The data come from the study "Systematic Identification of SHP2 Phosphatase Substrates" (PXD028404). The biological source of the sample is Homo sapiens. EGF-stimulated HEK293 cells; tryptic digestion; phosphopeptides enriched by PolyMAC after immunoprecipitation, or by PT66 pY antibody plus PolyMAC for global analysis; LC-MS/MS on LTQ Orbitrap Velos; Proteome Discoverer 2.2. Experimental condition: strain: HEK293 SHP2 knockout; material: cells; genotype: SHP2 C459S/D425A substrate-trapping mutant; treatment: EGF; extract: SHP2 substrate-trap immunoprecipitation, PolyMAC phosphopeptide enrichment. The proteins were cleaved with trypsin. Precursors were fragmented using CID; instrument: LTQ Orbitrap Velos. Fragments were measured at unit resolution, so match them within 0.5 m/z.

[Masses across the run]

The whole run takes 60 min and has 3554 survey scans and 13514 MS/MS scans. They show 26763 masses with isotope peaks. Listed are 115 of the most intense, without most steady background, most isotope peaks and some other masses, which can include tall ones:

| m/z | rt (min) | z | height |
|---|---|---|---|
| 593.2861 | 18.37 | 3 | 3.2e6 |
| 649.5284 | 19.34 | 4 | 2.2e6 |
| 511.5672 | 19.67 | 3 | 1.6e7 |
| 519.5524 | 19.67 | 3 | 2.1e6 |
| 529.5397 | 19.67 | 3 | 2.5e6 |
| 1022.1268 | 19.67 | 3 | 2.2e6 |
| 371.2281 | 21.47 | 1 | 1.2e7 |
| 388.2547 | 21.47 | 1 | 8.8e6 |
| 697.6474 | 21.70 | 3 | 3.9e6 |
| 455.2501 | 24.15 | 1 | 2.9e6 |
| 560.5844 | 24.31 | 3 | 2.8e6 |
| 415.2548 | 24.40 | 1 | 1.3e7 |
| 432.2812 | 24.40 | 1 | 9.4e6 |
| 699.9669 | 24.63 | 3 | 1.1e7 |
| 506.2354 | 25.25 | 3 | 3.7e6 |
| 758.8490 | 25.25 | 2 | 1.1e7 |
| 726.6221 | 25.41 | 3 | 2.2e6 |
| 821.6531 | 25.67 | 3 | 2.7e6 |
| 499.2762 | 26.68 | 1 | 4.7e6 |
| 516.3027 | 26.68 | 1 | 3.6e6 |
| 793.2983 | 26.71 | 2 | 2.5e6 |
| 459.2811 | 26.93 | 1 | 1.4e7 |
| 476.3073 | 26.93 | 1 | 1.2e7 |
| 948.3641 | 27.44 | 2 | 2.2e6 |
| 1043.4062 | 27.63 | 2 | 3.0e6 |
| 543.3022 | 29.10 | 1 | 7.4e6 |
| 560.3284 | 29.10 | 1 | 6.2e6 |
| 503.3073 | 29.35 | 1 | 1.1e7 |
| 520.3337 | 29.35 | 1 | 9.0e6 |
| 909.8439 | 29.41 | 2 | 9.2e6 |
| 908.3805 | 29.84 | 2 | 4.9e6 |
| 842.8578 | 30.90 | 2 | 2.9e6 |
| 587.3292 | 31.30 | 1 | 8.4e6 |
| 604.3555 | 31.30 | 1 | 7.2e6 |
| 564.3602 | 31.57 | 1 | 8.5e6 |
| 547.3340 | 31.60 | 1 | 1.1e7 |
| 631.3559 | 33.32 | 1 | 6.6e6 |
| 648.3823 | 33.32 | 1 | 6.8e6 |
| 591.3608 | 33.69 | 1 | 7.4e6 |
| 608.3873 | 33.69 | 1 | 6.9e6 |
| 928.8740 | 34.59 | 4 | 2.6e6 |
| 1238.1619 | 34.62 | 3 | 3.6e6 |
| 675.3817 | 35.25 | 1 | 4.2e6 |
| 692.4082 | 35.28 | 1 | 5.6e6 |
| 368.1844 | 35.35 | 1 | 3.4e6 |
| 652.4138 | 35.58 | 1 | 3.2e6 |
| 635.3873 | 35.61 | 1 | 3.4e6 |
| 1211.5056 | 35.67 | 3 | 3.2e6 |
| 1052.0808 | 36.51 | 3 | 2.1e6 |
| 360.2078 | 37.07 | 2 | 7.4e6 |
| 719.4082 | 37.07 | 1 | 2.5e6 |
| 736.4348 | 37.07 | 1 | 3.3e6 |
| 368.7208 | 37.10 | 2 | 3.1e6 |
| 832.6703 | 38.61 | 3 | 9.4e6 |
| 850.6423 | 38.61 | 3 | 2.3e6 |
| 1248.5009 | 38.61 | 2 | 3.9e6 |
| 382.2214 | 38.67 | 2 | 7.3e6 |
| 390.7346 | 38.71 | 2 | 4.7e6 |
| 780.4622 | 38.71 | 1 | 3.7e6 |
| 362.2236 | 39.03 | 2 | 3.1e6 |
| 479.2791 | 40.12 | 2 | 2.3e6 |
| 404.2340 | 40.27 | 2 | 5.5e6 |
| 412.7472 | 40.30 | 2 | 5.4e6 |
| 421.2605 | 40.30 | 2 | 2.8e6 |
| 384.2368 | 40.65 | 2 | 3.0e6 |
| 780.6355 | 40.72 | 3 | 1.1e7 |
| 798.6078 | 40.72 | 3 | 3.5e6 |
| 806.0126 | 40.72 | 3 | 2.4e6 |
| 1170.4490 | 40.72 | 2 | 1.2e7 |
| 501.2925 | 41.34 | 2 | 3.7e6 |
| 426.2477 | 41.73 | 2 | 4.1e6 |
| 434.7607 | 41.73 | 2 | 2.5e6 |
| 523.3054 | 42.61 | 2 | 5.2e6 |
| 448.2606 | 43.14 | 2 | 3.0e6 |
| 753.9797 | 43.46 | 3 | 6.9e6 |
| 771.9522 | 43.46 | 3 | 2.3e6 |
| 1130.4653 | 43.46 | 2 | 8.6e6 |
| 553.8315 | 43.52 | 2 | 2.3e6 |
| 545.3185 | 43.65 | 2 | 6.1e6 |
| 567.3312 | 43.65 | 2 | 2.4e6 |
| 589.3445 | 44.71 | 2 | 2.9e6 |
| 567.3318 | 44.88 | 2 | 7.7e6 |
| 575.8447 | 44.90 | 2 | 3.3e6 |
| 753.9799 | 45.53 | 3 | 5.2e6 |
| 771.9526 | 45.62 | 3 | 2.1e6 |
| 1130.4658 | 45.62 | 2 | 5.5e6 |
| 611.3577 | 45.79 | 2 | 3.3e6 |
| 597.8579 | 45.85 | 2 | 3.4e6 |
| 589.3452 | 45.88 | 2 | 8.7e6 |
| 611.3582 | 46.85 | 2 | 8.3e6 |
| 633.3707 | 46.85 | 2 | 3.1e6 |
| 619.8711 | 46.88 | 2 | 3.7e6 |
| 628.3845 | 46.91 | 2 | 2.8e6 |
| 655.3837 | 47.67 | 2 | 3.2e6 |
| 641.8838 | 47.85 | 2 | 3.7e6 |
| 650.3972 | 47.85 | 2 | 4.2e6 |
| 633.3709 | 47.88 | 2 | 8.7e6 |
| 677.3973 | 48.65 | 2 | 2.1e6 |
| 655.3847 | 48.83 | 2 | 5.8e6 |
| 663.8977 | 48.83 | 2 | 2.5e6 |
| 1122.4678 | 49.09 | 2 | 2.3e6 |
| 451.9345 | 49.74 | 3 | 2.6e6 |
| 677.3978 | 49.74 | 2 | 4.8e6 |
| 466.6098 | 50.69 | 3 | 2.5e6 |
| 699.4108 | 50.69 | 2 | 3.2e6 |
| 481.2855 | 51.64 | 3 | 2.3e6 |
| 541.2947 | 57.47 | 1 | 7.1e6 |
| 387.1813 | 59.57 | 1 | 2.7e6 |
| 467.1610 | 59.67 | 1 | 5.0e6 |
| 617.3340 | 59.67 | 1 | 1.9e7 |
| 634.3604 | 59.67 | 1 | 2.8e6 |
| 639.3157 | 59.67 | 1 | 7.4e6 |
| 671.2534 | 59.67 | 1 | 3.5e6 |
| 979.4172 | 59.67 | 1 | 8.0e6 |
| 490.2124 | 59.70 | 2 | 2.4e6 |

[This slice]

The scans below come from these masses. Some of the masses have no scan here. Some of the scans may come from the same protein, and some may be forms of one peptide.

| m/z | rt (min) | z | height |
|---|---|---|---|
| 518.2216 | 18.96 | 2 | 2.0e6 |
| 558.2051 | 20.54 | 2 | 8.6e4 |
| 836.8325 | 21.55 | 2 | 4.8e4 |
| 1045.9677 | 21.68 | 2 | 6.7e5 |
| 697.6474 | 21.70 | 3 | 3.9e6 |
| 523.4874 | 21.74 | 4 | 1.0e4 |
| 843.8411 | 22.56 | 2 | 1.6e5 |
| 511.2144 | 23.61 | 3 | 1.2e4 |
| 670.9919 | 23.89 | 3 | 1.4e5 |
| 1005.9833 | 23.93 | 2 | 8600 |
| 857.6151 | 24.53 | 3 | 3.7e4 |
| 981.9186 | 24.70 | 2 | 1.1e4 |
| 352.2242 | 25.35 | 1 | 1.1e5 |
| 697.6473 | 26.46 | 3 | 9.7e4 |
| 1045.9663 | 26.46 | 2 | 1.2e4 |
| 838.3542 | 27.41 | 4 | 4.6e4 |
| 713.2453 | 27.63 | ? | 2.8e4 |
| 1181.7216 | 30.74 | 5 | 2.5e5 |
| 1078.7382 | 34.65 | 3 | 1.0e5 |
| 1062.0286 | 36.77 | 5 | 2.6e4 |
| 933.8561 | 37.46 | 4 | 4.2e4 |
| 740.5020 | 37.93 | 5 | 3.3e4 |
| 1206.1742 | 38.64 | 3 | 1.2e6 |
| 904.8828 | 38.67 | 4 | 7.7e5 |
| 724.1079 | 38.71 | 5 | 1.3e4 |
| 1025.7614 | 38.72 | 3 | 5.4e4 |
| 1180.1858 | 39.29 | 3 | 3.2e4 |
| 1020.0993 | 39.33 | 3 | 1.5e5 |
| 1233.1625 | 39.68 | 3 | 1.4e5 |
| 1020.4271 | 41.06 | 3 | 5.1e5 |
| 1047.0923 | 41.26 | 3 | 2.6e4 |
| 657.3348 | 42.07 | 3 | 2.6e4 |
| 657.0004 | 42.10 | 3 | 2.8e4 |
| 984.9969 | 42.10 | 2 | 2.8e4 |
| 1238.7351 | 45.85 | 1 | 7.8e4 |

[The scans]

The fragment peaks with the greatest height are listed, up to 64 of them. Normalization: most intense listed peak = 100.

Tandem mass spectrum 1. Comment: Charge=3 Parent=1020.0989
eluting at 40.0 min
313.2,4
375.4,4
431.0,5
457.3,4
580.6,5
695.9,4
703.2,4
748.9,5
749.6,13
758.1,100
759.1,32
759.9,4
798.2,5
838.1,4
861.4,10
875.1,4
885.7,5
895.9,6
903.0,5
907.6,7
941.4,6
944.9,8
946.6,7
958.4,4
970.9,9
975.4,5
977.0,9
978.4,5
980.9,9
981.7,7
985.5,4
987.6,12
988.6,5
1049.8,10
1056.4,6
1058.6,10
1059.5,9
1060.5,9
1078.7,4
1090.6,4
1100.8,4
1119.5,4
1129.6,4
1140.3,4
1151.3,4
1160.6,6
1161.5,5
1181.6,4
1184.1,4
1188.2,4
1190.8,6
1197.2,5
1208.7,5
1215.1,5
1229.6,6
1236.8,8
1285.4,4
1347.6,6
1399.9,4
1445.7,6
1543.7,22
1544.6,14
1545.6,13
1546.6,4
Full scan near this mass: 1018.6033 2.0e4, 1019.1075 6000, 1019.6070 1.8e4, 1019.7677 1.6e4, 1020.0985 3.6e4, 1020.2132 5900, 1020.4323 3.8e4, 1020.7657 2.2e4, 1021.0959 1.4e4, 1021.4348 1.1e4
Candidate: YSLADQTSGDQS[+79.9663]PLPPC[+58.0055]TPTPPC[+58.0055]AEMR
Est. probability: 0.45
Other contenders: YSLADQTS[+79.9663]GDQSPLPPC[+58.0055]TPTPPC[+58.0055]AEMR (0.30); YSLADQT[+79.9663]SGDQSPLPPC[+58.0055]TPTPPC[+58.0055]AEMR (0.10)
The doubt is over which residue is modified.
Labelled peaks (best match):
  749.6 y13-18^2
  758.1 y13^2
  861.4 y7
  987.6 prec-98^3
  1160.6 y10
  1161.5 y10 M+1
  1445.7 b14-98
  1543.7 b14
  1544.6 b14 M+1

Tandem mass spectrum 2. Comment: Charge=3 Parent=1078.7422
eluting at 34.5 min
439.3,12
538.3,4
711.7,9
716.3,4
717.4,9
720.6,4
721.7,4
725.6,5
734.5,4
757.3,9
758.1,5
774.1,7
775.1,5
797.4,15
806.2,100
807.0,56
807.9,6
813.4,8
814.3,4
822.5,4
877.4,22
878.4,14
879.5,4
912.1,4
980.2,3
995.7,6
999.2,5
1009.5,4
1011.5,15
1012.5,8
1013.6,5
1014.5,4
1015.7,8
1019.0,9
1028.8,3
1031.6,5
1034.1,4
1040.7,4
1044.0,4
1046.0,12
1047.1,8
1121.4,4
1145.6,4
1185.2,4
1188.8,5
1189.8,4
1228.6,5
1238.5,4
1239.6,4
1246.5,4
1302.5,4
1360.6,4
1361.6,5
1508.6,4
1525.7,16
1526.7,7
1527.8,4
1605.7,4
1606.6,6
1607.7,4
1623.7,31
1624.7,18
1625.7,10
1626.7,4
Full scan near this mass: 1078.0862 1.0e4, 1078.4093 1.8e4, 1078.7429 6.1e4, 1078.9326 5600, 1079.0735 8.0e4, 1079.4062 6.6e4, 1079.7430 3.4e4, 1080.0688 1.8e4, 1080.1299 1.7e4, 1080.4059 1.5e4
Candidate: Y[+79.9663]SLADQTSGDQS[+79.9663]PLPPC[+58.0055]T[+79.9663]PTPPC[+58.0055]AEM[+15.9949]R
Est. probability: 0.40
Other contenders: YS[+79.9663]LADQTSGDQS[+79.9663]PLPPC[+58.0055]T[+79.9663]PTPPC[+58.0055]AEM[+15.9949]R (0.15); Y[+79.9663]SLADQTS[+79.9663]GDQSPLPPC[+58.0055]T[+79.9663]PTPPC[+58.0055]AEM[+15.9949]R (0.10)
The doubt is over which residue is modified.
Labelled peaks (best match):
  439.3 y7^2
  538.3 y9^2
  757.3 y13-98^2
  797.4 y13-18^2
  806.2 y13^2
  877.4 y7
  878.4 y7 M+1
  1031.6 b18-98^2
  1046.0 prec-98^3
  1238.5 y10-18
  1246.5 b11
  1360.6 y23^2
  1525.7 b14-98
  1526.7 b14-98 M+1
  1623.7 b14
  1624.7 b14 M+1

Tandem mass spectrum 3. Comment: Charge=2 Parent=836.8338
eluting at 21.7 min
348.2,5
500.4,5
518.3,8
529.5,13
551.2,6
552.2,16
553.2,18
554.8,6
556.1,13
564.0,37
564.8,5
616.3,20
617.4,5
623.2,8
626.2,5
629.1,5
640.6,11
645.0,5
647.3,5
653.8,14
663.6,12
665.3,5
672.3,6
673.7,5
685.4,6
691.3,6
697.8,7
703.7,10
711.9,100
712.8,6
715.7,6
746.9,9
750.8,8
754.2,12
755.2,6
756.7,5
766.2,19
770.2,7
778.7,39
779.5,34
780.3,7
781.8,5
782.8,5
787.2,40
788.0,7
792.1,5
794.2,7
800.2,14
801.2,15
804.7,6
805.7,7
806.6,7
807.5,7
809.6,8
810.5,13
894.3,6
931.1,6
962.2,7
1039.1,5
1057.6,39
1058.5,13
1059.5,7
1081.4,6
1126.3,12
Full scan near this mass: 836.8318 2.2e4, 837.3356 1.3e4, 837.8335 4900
Candidate: YSPTS[Phospho]PT[Phospho]YSPTSPK
Est. probability: 0.35
Other contenders: YSPTS[Phospho]PTY[Phospho]SPTSPK (0.30); YSPTS[Phospho]PTYS[Phospho]PTSPK (0.20)
The doubt is over which residue is modified.
Labelled peaks (best match):
  348.2 b3
  518.3 b5-98
  529.5 y5 or y9^2
  564.0 y10-98^2
  616.3 b5 or y6
  663.6 y11^2
  685.4 a6
  711.9 y12^2
  779.5 y7
  780.3 y7 M+1
  894.3 b7
  1057.6 y9
  1058.5 y9 M+1
  1126.3 b9-18 or y10-98

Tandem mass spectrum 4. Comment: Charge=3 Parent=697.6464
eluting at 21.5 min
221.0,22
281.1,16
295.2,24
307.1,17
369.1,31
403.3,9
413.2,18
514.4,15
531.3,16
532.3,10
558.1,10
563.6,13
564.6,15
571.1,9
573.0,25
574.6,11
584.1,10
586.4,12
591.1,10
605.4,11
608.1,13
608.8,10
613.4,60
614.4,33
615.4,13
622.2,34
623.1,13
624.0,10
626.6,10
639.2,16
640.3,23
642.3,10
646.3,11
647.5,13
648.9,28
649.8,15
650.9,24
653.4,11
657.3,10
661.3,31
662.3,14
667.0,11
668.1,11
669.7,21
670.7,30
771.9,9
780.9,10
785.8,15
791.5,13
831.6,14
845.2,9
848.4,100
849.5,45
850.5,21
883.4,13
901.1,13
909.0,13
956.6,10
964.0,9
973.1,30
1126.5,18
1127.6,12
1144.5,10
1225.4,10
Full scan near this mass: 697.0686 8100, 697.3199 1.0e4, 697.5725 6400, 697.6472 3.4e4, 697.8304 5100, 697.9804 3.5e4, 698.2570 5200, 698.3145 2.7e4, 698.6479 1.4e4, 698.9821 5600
Candidate: EDSARVY[Phospho]ENVGLM[Oxidation]QQQK
Est. probability: 0.90
Other contenders: EDS[Phospho]ARVYENVGLM[Oxidation]QQQK (0.05)
The doubt is over which residue is modified.
Labelled peaks (best match):
  403.3 y3
  531.3 y4 or y9^2
  573.0 b9^2
  613.4 b10-18^2
  622.2 b10^2
  640.3 b6-18
  650.9 b11^2
  661.3 y5-17
  662.3 y5-17 M+1
  771.9 b13-18^2
  780.9 b13^2
  791.5 y6
  845.2 y13^2 or b14^2
  848.4 y7
  849.5 y7 M+1
  883.4 b7-18
  909.0 b15^2
  973.1 b16^2
  1144.5 b9

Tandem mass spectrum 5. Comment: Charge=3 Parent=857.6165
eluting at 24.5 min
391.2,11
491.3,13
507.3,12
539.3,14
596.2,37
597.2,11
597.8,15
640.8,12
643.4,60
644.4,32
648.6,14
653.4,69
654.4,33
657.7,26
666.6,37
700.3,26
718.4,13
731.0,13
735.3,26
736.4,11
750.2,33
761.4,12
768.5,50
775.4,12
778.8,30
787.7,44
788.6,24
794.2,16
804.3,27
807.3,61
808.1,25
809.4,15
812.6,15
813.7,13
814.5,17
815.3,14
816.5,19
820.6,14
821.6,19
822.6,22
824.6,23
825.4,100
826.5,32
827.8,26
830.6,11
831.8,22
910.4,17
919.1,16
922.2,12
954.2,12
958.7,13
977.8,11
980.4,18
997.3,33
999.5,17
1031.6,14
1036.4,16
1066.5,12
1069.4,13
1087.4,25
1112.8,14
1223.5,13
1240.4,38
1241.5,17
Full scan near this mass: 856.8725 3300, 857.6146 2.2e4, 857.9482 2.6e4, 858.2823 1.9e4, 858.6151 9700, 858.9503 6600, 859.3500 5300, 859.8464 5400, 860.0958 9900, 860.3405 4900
Candidate: GGM[Oxidation]NDDEDFY[Phospho]DEDM[Oxidation]GDGGGGSYR
Est. probability: 0.90
Labelled peaks:
  491.3 b5
  539.3 y5
  596.2 y6
  597.2 y6 M+1
  653.4 y7
  654.4 y7 M+1
  666.6 y13^2
  735.3 b7
  736.4 b7 M+1
  768.5 y8
  787.7 y14^2
  807.3 y9-18
  808.1 y9-18 M+1
  825.4 y9
  826.5 y9 M+1
  919.1 y16^2
  997.3 b9
  1036.4 b19-18^2
  1087.4 y11
  1240.4 b10
  1241.5 b10 M+1

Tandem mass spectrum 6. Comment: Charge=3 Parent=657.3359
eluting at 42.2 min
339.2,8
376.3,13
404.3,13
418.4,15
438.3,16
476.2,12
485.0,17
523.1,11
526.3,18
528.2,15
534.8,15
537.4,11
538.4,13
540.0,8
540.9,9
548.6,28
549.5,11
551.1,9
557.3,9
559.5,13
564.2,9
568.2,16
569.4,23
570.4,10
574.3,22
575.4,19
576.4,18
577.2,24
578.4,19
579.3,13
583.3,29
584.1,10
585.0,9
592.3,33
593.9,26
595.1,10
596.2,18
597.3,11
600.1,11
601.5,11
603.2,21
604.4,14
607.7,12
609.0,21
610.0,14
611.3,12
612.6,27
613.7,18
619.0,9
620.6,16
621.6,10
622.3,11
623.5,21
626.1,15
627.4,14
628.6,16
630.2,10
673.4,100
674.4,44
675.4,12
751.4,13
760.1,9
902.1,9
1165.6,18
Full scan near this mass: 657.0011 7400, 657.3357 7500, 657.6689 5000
Candidate: LVY[Phospho]ENINGLSIPSASGVR as its M+1 isotope
Est. probability: 0.55
Other contenders: LVYENINGLS[Phospho]IPSASGVR as its M+1 isotope (0.15)
The doubt is over which residue is modified.
Labelled peaks (best match):
  418.4 y4
  592.3 b10^2
  673.4 y7
  674.4 y7 M+1

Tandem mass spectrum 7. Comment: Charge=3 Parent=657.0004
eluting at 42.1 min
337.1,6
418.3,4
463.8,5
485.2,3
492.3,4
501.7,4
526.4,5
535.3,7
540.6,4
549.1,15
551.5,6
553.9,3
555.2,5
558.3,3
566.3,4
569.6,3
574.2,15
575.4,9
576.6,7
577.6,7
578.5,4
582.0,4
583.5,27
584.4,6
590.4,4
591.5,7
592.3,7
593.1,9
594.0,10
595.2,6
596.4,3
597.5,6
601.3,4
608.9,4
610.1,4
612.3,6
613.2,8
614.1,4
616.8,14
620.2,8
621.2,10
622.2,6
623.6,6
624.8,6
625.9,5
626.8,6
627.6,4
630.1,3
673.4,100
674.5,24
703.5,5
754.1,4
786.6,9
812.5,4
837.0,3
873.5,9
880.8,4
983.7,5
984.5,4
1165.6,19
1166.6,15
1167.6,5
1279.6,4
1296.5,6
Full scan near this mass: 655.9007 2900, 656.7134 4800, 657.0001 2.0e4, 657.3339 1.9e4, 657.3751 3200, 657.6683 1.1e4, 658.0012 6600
Candidate: LVY[Phospho]ENINGLSIPSASGVR
Est. probability: 0.90
Labelled peaks:
  418.3 y4
  549.1 b9^2
  583.5 b10-18^2
  673.4 y7
  674.5 y7 M+1
  786.6 y8
  812.5 b6
  873.5 y9
  983.7 b8
  984.5 b8 M+1
  1165.6 b10-18
  1166.6 b10-18 M+1

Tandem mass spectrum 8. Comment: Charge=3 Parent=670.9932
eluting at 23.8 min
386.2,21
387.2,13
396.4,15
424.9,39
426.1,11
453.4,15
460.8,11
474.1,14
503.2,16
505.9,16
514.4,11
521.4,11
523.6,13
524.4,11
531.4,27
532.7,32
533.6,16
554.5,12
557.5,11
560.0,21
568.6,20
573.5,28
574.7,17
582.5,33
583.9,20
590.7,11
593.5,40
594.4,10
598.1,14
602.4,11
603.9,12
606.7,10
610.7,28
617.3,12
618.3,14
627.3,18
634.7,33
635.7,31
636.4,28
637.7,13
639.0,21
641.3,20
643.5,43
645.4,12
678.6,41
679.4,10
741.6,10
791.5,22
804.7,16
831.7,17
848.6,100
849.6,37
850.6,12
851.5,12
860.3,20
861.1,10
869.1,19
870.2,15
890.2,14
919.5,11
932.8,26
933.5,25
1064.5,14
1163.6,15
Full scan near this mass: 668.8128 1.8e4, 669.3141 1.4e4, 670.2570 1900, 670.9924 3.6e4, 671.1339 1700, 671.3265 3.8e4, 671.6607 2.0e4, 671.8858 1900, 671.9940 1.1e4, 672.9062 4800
Compared with scan 4, the neutral mass is about 79.96 Da lighter. Shared peaks include that scan's y6 and y7. Shifted by that mass, divided by the ion's charge: that scan's b9 to 1064.5, b9^2 to 532.7, b10^2 to 582.5, b15^2 to 869.1.
Candidate: EDSARVYENVGLM[Oxidation]QQQK
Est. probability: 0.95
Labelled peaks:
  396.4 y6^2
  424.9 y7^2
  514.4 y4-17
  531.4 y4 or y9^2
  532.7 b9^2
  582.5 b10^2
  678.6 y5
  679.4 y5 M+1
  791.5 y6
  848.6 y7
  849.6 y7 M+1
  869.1 b15^2
  1064.5 b9
  1163.6 b10

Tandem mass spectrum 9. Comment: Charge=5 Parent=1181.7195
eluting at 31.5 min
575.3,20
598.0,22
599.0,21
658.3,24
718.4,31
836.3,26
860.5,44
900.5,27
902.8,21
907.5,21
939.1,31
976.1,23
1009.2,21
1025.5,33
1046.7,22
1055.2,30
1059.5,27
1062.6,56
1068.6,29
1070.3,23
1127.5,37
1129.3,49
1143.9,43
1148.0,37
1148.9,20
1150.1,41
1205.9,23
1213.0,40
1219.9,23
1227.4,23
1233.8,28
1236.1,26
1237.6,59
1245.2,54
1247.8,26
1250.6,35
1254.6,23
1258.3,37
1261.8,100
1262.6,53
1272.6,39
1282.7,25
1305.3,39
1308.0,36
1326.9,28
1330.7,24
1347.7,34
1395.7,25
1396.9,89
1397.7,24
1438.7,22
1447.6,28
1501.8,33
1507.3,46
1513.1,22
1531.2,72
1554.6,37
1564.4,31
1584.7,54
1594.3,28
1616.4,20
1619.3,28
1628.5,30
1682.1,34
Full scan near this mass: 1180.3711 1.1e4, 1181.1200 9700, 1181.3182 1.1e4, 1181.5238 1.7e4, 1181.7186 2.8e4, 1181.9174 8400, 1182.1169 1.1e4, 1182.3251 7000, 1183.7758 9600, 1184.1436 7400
Candidate: unidentified

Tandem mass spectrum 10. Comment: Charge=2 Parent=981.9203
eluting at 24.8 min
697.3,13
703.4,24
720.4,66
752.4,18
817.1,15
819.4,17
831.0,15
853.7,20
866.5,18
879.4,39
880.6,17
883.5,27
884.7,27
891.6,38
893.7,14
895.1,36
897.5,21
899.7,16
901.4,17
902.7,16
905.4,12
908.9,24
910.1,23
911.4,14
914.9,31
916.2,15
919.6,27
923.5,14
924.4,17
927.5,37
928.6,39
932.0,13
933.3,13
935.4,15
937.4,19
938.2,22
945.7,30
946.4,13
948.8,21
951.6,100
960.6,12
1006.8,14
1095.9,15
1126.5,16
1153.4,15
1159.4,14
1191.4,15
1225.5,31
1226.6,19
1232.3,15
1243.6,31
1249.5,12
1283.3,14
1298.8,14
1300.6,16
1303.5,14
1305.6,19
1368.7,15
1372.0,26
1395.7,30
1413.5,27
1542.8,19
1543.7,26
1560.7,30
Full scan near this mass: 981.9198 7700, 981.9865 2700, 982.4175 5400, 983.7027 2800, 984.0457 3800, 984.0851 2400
Candidate: EDSARVY[Phospho]ENVGLM[Oxidation]QQQ
Est. probability: 0.90
Other contenders: EDS[Phospho]ARVYENVGLM[Oxidation]QQQ (0.05)
The doubt is over which residue is modified.
Labelled peaks (best match):
  703.4 y6-17
  720.4 y6
  819.4 y7
  901.4 b7
  1126.5 b9-18
  1225.5 b10-18
  1243.6 b10
  1300.6 b11
  1305.6 y10
  1395.7 b12-18
  1542.8 y12-18 or b13-18
  1543.7 y12-17 or b13-17
  1560.7 y12

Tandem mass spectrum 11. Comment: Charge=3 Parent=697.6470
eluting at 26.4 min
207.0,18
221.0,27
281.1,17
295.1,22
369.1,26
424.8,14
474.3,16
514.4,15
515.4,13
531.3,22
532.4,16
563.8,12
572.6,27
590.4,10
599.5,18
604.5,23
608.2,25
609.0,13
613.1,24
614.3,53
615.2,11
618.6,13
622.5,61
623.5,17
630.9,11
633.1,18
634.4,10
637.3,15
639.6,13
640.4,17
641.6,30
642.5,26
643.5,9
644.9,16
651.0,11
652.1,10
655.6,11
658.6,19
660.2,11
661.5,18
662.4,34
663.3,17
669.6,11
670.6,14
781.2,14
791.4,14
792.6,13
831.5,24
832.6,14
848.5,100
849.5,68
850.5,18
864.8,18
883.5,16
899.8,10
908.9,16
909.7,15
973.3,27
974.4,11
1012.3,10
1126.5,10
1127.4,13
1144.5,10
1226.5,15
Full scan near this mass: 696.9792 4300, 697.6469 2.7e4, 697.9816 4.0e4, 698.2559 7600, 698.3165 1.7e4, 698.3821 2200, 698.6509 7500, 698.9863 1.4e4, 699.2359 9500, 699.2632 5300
The same precursor as scan 4, but 5 min later. The peaks in common include that scan's b9, b9^2, b10^2, b11^2, b13^2, b15^2, y6 and y7.
Candidate: EDSARVY[Phospho]ENVGLM[Oxidation]QQQK
Est. probability: 0.90
Other contenders: EDS[Phospho]ARVYENVGLM[Oxidation]QQQK (0.10)
The doubt is over which residue is modified.
Labelled peaks (best match):
  424.8 y7^2
  474.3 y8^2
  531.3 y4 or y9^2
  563.8 b9-18^2 or y13^3
  572.6 b9^2
  622.5 b10^2
  640.4 b6-18
  651.0 b11^2
  781.2 b13^2
  791.4 y6
  831.5 y7-17
  832.6 y7-17 M+1
  848.5 y7
  849.5 y7 M+1
  908.9 b15^2
  1144.5 b9

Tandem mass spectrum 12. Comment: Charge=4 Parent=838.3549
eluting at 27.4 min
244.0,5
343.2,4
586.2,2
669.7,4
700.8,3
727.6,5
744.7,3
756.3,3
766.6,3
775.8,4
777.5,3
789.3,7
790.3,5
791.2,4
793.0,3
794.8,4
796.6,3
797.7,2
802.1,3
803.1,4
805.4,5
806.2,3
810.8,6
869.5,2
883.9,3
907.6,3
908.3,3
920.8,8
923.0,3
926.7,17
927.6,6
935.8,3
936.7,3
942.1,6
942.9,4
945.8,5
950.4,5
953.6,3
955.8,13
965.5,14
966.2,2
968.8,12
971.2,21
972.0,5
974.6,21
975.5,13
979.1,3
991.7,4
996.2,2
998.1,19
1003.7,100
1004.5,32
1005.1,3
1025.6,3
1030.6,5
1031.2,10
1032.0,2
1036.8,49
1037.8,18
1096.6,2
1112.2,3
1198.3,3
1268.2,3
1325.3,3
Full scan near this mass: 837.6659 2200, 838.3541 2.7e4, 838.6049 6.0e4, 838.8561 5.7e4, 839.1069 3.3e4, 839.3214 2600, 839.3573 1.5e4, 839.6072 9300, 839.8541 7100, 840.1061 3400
Candidate: DQVSGSGANNTEWDTGY[Phospho]DSDERRDAPSVNK
Est. probability: 0.75
Labelled peaks:
  869.5 y8-17
  920.8 y24-18^3 or y24-17^3
  926.7 y24^3
  955.8 y25^3
  974.6 y26^3
  1003.7 y27^3
  1025.6 y9-17
  1036.8 y28^3
  1268.2 y21^2
  1325.3 y22^2

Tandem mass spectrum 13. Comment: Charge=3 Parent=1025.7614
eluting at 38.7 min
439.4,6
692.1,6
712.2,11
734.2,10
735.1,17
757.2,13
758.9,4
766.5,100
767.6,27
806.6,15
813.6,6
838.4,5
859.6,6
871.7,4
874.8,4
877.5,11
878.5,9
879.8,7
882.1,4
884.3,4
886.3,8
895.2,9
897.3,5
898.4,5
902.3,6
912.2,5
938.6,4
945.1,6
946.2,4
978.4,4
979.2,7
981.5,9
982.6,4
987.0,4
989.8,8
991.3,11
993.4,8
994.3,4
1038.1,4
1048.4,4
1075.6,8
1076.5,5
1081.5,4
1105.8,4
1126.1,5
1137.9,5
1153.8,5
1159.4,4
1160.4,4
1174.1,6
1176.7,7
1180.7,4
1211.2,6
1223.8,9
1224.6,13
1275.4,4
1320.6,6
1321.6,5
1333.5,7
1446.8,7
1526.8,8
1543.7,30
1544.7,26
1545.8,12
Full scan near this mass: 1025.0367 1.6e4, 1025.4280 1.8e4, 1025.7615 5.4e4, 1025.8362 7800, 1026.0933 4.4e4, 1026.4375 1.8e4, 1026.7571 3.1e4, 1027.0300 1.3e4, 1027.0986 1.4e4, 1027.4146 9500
Candidate: YSLADQTSGDQS[+79.9663]PLPPC[+58.0055]TPTPPC[+58.0055]AEM[+15.9949]R as its M+1 isotope
Est. probability: 0.30
Other contenders: Y[+79.9663]SLADQTSGDQSPLPPC[+58.0055]TPTPPC[+58.0055]AEM[+15.9949]R as its M+1 isotope (0.30); YSLADQTS[+79.9663]GDQSPLPPC[+58.0055]TPTPPC[+58.0055]AEM[+15.9949]R as its M+1 isotope (0.10); YS[+79.9663]LADQTSGDQSPLPPC[+58.0055]TPTPPC[+58.0055]AEM[+15.9949]R as its M+1 isotope (0.10)
The doubt is over which residue is modified.
Labelled peaks (best match):
  439.4 y7^2
  766.5 y13^2
  871.7 y15^2
  877.5 y7
  978.4 y8
  1075.6 y9
  1176.7 y10
  1333.5 b12
  1543.7 b14
  1544.7 b14 M+1

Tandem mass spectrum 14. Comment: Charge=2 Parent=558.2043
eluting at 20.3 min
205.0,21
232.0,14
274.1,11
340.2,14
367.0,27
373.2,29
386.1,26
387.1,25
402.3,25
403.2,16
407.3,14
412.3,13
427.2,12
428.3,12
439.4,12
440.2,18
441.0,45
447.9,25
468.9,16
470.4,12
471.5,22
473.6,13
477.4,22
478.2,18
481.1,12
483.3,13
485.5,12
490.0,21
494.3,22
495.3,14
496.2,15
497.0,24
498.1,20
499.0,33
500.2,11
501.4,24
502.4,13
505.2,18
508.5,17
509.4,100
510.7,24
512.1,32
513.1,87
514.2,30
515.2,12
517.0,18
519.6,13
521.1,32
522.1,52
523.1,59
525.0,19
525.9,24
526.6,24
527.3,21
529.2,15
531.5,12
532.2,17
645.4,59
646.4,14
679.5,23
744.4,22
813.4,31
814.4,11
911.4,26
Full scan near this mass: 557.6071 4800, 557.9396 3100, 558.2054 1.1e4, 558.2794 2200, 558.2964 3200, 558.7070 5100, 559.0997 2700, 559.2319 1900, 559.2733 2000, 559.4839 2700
Candidate: GM[Oxidation]S[Phospho]VY[Phospho]GLGR
Est. probability: 0.99
Labelled peaks:
  205.0 b2
  274.1 b3-98
  373.2 b4-98
  402.3 y4
  509.4 prec-98^2
  645.4 y5
  646.4 y5 M+1
  744.4 y6
  813.4 y7-98
  814.4 y7-98 M+1
  911.4 y7

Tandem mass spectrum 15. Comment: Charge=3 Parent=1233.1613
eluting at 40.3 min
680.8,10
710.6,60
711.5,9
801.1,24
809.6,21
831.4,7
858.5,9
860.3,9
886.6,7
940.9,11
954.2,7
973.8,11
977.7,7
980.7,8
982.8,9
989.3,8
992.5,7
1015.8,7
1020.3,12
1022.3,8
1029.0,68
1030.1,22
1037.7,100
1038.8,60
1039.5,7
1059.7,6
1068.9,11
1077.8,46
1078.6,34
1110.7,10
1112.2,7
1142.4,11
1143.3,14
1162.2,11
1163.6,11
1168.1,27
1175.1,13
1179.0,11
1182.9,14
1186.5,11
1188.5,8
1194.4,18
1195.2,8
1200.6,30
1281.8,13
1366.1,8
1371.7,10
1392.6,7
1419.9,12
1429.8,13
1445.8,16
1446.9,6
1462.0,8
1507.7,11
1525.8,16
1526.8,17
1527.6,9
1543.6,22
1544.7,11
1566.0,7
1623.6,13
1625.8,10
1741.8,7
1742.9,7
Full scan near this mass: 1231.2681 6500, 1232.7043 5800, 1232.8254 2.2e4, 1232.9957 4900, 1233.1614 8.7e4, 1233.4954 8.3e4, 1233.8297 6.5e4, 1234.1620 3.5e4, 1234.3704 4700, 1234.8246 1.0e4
Candidate: YS[+79.9663]LADQTSGDQS[+79.9663]PLPPC[+58.0055]TPTPPC[+58.0055]AEMREDSAR as its M+1 isotope
Est. probability: 0.15
Other contenders: YSLADQTSGDQS[+79.9663]PLPPC[+58.0055]T[+79.9663]PTPPC[+58.0055]AEMREDSAR as its M+1 isotope (0.15); YSLADQTS[+79.9663]GDQS[+79.9663]PLPPC[+58.0055]TPTPPC[+58.0055]AEMREDSAR as its M+1 isotope (0.05); YS[+79.9663]LADQTSGDQSPLPPC[+58.0055]T[+79.9663]PTPPC[+58.0055]AEMREDSAR as its M+1 isotope (0.05)
The doubt is over which residue is modified.
Labelled peaks (best match):
  710.6 y12^2
  809.6 y14^2
  831.4 a7
  989.3 y17^2
  1020.3 b10-98
  1037.7 y18^2
  1142.4 y20^2
  1179.0 b21-18^2 or y31^3
  1200.6 prec-98^3
  1419.9 y25^2
  1623.6 b14

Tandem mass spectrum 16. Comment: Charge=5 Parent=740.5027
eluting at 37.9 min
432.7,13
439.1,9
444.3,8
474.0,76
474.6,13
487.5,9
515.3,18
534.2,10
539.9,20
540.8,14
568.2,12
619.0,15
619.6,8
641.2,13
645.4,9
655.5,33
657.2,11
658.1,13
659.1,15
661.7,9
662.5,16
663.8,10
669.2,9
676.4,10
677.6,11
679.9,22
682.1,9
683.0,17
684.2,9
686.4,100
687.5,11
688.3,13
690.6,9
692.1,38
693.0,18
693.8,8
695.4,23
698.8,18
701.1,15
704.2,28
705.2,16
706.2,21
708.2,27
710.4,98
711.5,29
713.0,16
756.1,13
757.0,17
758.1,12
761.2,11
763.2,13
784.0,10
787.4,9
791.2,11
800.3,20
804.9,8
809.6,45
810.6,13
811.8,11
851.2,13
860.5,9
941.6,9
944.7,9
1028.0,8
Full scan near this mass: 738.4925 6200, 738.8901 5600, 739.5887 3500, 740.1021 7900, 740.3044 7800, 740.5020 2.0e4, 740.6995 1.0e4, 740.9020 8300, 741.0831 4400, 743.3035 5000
Candidate: unknown

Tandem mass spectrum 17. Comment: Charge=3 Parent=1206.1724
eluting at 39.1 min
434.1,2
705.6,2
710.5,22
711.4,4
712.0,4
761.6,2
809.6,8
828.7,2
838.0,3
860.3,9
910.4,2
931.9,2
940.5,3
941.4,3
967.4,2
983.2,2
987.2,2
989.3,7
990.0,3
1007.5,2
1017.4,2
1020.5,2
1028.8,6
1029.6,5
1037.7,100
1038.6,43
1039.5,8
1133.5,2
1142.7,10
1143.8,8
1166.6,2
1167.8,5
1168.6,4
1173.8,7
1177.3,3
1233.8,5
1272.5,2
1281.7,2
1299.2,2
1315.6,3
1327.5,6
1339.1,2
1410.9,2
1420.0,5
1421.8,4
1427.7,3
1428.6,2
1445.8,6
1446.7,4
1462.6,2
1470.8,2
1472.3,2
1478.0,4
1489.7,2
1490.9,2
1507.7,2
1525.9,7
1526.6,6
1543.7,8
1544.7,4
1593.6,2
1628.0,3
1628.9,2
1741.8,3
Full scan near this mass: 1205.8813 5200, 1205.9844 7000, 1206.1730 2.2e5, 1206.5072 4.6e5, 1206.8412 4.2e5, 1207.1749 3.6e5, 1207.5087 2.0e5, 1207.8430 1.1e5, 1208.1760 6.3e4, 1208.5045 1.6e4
Candidate: YSLADQTSGDQS[+79.9663]PLPPC[+58.0055]TPTPPC[+58.0055]AEMREDSAR
Est. probability: 0.85
Labelled peaks:
  710.5 y12^2
  809.6 y14^2
  860.3 y15^2
  940.5 y16^2
  989.3 y17^2
  1020.5 b10-18
  1037.7 y18^2
  1142.7 y20^2
  1166.6 b11
  1177.3 y21-98^2
  1315.6 b12-18
  1327.5 y24-98^2
  1445.8 b14-98
  1446.7 b14-98 M+1
  1543.7 b14
  1544.7 b14 M+1

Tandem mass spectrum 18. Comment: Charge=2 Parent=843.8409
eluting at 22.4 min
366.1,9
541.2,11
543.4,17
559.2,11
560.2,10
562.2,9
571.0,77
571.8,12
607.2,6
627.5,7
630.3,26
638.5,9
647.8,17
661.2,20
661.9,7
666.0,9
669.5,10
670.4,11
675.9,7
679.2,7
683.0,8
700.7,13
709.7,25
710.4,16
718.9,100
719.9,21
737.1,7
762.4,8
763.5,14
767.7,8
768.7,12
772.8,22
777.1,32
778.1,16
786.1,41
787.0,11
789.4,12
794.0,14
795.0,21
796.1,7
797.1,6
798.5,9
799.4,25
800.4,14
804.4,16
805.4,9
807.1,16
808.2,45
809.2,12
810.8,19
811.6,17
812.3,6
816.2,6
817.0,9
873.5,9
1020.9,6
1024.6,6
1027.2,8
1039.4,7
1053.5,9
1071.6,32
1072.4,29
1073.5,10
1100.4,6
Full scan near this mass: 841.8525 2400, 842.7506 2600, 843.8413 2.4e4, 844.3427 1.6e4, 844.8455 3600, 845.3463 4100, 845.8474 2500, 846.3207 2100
Candidate: YSPTS[Phospho]PTY[Phospho]SPTTPK
Est. probability: 0.60
Other contenders: YSPTS[Phospho]PTYS[Phospho]PTTPK (0.15); YSPT[Phospho]SPTY[Phospho]SPTTPK (0.05)
The doubt is over which residue is modified.
Labelled peaks (best match):
  543.4 y5
  571.0 y10-98^2
  630.3 y6
  718.9 y12^2
  762.4 y13^2
  795.0 prec-98^2
  873.5 y7
  1039.4 b8-18
  1053.5 y9-18
  1071.6 y9

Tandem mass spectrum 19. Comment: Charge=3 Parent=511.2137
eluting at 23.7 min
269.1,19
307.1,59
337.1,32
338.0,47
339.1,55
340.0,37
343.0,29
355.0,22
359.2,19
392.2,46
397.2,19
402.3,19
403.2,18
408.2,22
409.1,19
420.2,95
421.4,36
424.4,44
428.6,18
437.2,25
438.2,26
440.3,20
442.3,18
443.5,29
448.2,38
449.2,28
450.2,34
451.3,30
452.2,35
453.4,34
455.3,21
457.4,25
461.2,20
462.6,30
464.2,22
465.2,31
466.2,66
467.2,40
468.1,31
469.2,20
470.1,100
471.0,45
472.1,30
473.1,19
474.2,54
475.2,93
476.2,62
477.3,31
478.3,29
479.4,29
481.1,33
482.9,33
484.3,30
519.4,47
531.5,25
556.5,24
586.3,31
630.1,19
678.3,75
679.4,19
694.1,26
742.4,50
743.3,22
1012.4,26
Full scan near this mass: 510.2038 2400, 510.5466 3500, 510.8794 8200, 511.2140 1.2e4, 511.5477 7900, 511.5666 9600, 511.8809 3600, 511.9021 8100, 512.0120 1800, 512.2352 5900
Candidate: no confident match

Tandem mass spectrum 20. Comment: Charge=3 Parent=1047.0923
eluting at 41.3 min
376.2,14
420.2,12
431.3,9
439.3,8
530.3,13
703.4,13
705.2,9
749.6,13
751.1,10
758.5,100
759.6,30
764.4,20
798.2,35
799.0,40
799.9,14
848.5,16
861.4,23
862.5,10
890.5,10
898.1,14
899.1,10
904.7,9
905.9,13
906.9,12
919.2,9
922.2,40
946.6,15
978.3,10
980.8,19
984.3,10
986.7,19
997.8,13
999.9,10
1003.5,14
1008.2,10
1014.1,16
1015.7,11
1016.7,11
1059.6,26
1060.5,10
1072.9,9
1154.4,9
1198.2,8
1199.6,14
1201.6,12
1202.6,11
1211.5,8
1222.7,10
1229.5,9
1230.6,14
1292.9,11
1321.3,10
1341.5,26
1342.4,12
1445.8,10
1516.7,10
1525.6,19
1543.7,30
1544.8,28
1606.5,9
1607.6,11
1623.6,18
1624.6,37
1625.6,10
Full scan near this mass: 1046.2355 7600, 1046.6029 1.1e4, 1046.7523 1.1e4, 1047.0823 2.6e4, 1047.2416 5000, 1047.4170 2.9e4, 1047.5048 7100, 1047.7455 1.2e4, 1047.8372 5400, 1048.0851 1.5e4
Candidate: YSLADQTSGDQS[+79.9663]PLPPC[+58.0055]T[+79.9663]PTPPC[+58.0055]AEMR as its M+1 isotope
Est. probability: 0.20
Other contenders: YSLADQTS[+79.9663]GDQS[+79.9663]PLPPC[+58.0055]TPTPPC[+58.0055]AEMR as its M+1 isotope (0.15); YSLADQT[+79.9663]SGDQS[+79.9663]PLPPC[+58.0055]TPTPPC[+58.0055]AEMR as its M+1 isotope (0.15); YS[+79.9663]LADQTSGDQSPLPPC[+58.0055]T[+79.9663]PTPPC[+58.0055]AEMR as its M+1 isotope (0.10)
The doubt is over which residue is modified.
Labelled peaks (best match):
  431.3 y7^2
  530.3 y9^2
  764.4 y6
  798.2 y13^2
  848.5 b8-18
  861.4 y7
  862.5 y7 M+1
  1059.6 y9 or y18-98^2
  1445.8 b14-98
  1525.6 b14-18
  1543.7 b14
  1544.8 b14 M+1

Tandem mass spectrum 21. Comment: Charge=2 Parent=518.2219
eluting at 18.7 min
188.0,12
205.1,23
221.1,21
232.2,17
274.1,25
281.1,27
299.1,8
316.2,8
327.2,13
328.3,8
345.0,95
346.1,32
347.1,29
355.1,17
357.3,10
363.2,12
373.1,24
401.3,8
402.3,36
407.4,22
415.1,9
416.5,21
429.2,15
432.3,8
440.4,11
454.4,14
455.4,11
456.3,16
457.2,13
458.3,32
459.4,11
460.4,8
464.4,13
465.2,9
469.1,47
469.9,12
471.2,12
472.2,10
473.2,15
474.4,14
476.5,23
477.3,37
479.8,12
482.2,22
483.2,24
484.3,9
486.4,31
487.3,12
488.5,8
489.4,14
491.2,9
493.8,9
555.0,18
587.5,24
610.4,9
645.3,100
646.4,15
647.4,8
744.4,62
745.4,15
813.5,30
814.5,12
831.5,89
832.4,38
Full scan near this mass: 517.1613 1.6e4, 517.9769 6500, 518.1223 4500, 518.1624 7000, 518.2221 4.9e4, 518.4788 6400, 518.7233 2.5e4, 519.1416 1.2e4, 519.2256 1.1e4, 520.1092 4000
Compared with scan 14, the neutral mass is about 79.96 Da lighter. Shared peaks include that scan's b2, y4, y5 and y6. Shifted by that mass: scan 14's y7 to 831.5.
Candidate: GM[Oxidation]SVY[Phospho]GLGR
Est. probability: 0.95
Labelled peaks:
  205.1 b2
  232.2 y2
  274.1 b3-18
  402.3 y4
  645.3 y5
  646.4 y5 M+1
  744.4 y6
  745.4 y6 M+1
  831.5 y7
  832.4 y7 M+1

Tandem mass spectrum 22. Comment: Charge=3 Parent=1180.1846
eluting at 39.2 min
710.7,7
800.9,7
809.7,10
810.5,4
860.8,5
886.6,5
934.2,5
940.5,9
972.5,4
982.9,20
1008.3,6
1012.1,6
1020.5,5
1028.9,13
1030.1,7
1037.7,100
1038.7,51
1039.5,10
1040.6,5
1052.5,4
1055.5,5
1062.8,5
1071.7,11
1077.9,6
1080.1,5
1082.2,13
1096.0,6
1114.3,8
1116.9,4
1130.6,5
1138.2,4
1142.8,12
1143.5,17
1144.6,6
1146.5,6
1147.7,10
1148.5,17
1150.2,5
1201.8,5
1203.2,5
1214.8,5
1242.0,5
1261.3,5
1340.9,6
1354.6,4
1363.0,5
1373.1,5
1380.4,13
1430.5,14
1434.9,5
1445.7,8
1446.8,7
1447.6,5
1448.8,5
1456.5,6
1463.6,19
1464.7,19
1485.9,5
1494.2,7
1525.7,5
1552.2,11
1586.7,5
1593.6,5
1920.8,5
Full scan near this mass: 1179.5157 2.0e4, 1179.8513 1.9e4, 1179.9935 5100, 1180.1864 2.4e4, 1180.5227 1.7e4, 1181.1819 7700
Candidate: YSLADQTSGDQSPLPPC[+58.0055]TPTPPC[+58.0055]AEMREDSAR as its M+2 isotope
Est. probability: 0.50
Other contenders: YSLADQTSGDQ[+0.9840]SPLPPC[+58.0055]TPTPPC[+58.0055]AEMREDSAR as its M+1 isotope (0.35)
The extra dalton could be deamidation or an isotope peak.
Labelled peaks (best match):
  809.7 y14^2
  940.5 y16^2
  1020.5 b10-18
  1037.7 y18^2
  1142.8 y20^2
  1147.7 b22-18^2
  1148.5 b11-18
  1430.5 y26^2
  1445.7 b14-18
  1446.8 b14-18 M+1
  1463.6 b14
  1464.7 b14 M+1
  1494.2 y27^2
  1552.2 y28^2

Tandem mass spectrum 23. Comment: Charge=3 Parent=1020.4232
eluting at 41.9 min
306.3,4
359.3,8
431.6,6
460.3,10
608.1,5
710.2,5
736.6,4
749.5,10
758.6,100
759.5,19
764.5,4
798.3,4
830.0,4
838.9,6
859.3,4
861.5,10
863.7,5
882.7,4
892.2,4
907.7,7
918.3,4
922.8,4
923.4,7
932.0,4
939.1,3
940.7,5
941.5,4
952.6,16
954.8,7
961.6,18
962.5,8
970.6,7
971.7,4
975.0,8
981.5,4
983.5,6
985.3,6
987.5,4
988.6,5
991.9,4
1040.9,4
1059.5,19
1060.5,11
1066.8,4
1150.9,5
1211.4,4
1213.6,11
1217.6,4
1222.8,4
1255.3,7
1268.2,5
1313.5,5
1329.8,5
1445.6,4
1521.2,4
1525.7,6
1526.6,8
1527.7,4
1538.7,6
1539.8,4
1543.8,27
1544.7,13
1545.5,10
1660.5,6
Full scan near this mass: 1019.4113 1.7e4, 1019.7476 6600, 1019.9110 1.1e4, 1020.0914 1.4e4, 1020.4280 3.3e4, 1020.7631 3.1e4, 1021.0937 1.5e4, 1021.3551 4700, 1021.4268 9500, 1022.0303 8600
Candidate: YSLADQTSGDQS[+79.9663]PLPPC[+58.0055]TPTPPC[+58.0055]AEMR as its M+1 isotope
Est. probability: 0.60
Other contenders: YSLADQT[+79.9663]SGDQSPLPPC[+58.0055]TPTPPC[+58.0055]AEMR as its M+1 isotope (0.15); YSLADQTS[+79.9663]GDQSPLPPC[+58.0055]TPTPPC[+58.0055]AEMR as its M+1 isotope (0.05)
The doubt is over which residue is modified.
Labelled peaks (best match):
  306.3 y2
  749.5 y13-18^2
  758.6 y13^2
  764.5 y6
  861.5 y7
  863.7 y15^2
  923.4 b9
  1059.5 y9
  1060.5 y9 M+1
  1255.3 y22^2
  1268.2 b23-18^2
  1525.7 b14-18
  1526.6 b14-17
  1527.7 b14-17 M+1
  1543.8 b14
  1544.7 b14 M+1

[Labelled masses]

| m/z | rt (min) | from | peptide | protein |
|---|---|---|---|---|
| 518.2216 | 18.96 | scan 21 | GM[Oxidation]SVY[Phospho]GLGR | CNN3 |
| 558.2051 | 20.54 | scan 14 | GM[Oxidation]S[Phospho]VY[Phospho]GLGR | CNN3 |
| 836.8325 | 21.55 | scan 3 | YSPTS[Phospho]PT[Phospho]YSPTSPK (site uncertain) | POLR2A |
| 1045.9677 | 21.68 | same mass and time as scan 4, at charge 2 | EDSARVY[Phospho]ENVGLM[Oxidation]QQQK (site uncertain) | PTPN11 |
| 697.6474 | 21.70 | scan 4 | EDSARVY[Phospho]ENVGLM[Oxidation]QQQK (site uncertain) | PTPN11 |
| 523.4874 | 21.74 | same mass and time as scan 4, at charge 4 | EDSARVY[Phospho]ENVGLM[Oxidation]QQQK (site uncertain) | PTPN11 |
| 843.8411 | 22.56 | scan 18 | YSPTS[Phospho]PTY[Phospho]SPTTPK (site uncertain) | POLR2A |
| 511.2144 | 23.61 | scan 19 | unknown | - |
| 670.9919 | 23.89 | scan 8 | EDSARVYENVGLM[Oxidation]QQQK | PTPN11 |
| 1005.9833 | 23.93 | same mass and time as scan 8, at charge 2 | EDSARVYENVGLM[Oxidation]QQQK | PTPN11 |
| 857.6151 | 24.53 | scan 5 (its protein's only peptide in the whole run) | GGM[Oxidation]NDDEDFY[Phospho]DEDM[Oxidation]GDGGGGSYR | ZC3H4 (rests on one peptide) |
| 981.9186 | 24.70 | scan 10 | EDSARVY[Phospho]ENVGLM[Oxidation]QQQ (site uncertain) | PTPN11 |
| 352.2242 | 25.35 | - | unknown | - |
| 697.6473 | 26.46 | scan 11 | EDSARVY[Phospho]ENVGLM[Oxidation]QQQK (site uncertain) | PTPN11 |
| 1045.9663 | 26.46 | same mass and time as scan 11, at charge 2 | EDSARVY[Phospho]ENVGLM[Oxidation]QQQK (site uncertain) | PTPN11 |
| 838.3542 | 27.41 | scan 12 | DQVSGSGANNTEWDTGY[Phospho]DSDERRDAPSVNK (uncertain) | FRS2, if the peptide is right |
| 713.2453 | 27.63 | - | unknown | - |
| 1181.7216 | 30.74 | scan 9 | unknown | - |
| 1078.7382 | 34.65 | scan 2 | Y[+79.9663]SLADQTSGDQS[+79.9663]PLPPC[+58.0055]T[+79.9663]PTPPC[+58.0055]AEM[+15.9949]R (only a guess) | PTPN11, if the peptide is right |
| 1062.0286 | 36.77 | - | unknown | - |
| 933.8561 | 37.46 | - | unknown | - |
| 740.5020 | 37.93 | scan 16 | unknown | - |
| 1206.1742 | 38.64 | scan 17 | YSLADQTSGDQS[+79.9663]PLPPC[+58.0055]TPTPPC[+58.0055]AEMREDSAR | PTPN11 |
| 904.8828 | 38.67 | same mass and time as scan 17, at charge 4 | YSLADQTSGDQS[+79.9663]PLPPC[+58.0055]TPTPPC[+58.0055]AEMREDSAR | PTPN11 |
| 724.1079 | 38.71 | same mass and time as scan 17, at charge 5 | YSLADQTSGDQS[+79.9663]PLPPC[+58.0055]TPTPPC[+58.0055]AEMREDSAR | PTPN11 |
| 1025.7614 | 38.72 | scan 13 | YSLADQTSGDQS[+79.9663]PLPPC[+58.0055]TPTPPC[+58.0055]AEM[+15.9949]R as its M+1 isotope (only a guess) | PTPN11, if the peptide is right |
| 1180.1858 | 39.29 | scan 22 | YSLADQTSGDQSPLPPC[+58.0055]TPTPPC[+58.0055]AEMREDSAR as its M+2 isotope (uncertain) | PTPN11 |
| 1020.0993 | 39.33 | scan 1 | YSLADQTSGDQS[+79.9663]PLPPC[+58.0055]TPTPPC[+58.0055]AEMR (only a guess) | PTPN11, if the peptide is right |
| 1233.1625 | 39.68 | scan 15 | YS[+79.9663]LADQTSGDQS[+79.9663]PLPPC[+58.0055]TPTPPC[+58.0055]AEMREDSAR as its M+1 isotope (only a guess) | PTPN11, if the peptide is right |
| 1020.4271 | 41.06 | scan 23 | YSLADQTSGDQS[+79.9663]PLPPC[+58.0055]TPTPPC[+58.0055]AEMR as its M+1 isotope (uncertain) | PTPN11, if the peptide is right |
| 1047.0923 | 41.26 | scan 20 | YSLADQTSGDQS[+79.9663]PLPPC[+58.0055]T[+79.9663]PTPPC[+58.0055]AEMR as its M+1 isotope (only a guess) | PTPN11, if the peptide is right |
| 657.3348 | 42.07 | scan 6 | LVY[Phospho]ENINGLSIPSASGVR as its M+1 isotope (uncertain) | FRS2, if the peptide is right |
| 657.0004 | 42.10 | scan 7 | LVY[Phospho]ENINGLSIPSASGVR | FRS2 |
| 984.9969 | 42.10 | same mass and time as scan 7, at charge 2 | LVY[Phospho]ENINGLSIPSASGVR | FRS2 |
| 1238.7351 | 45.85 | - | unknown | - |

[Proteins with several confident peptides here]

- Scans 3 and 18: 2 peptides of DNA-directed RNA polymerase II subunit RPB1 (POLR2A, P24928). These scans cover residues 1874-1887 and 1909-1922 of its 1970 residues.
- Scans 4, 8, 10, 11, 17 and 22: 3 peptides of Tyrosine-protein phosphatase non-receptor type 11 (PTPN11, Q06124). These scans cover residues 547-590 of its 593 residues. Scans 1, 2, 13, 15, 20 and 23 may belong here too.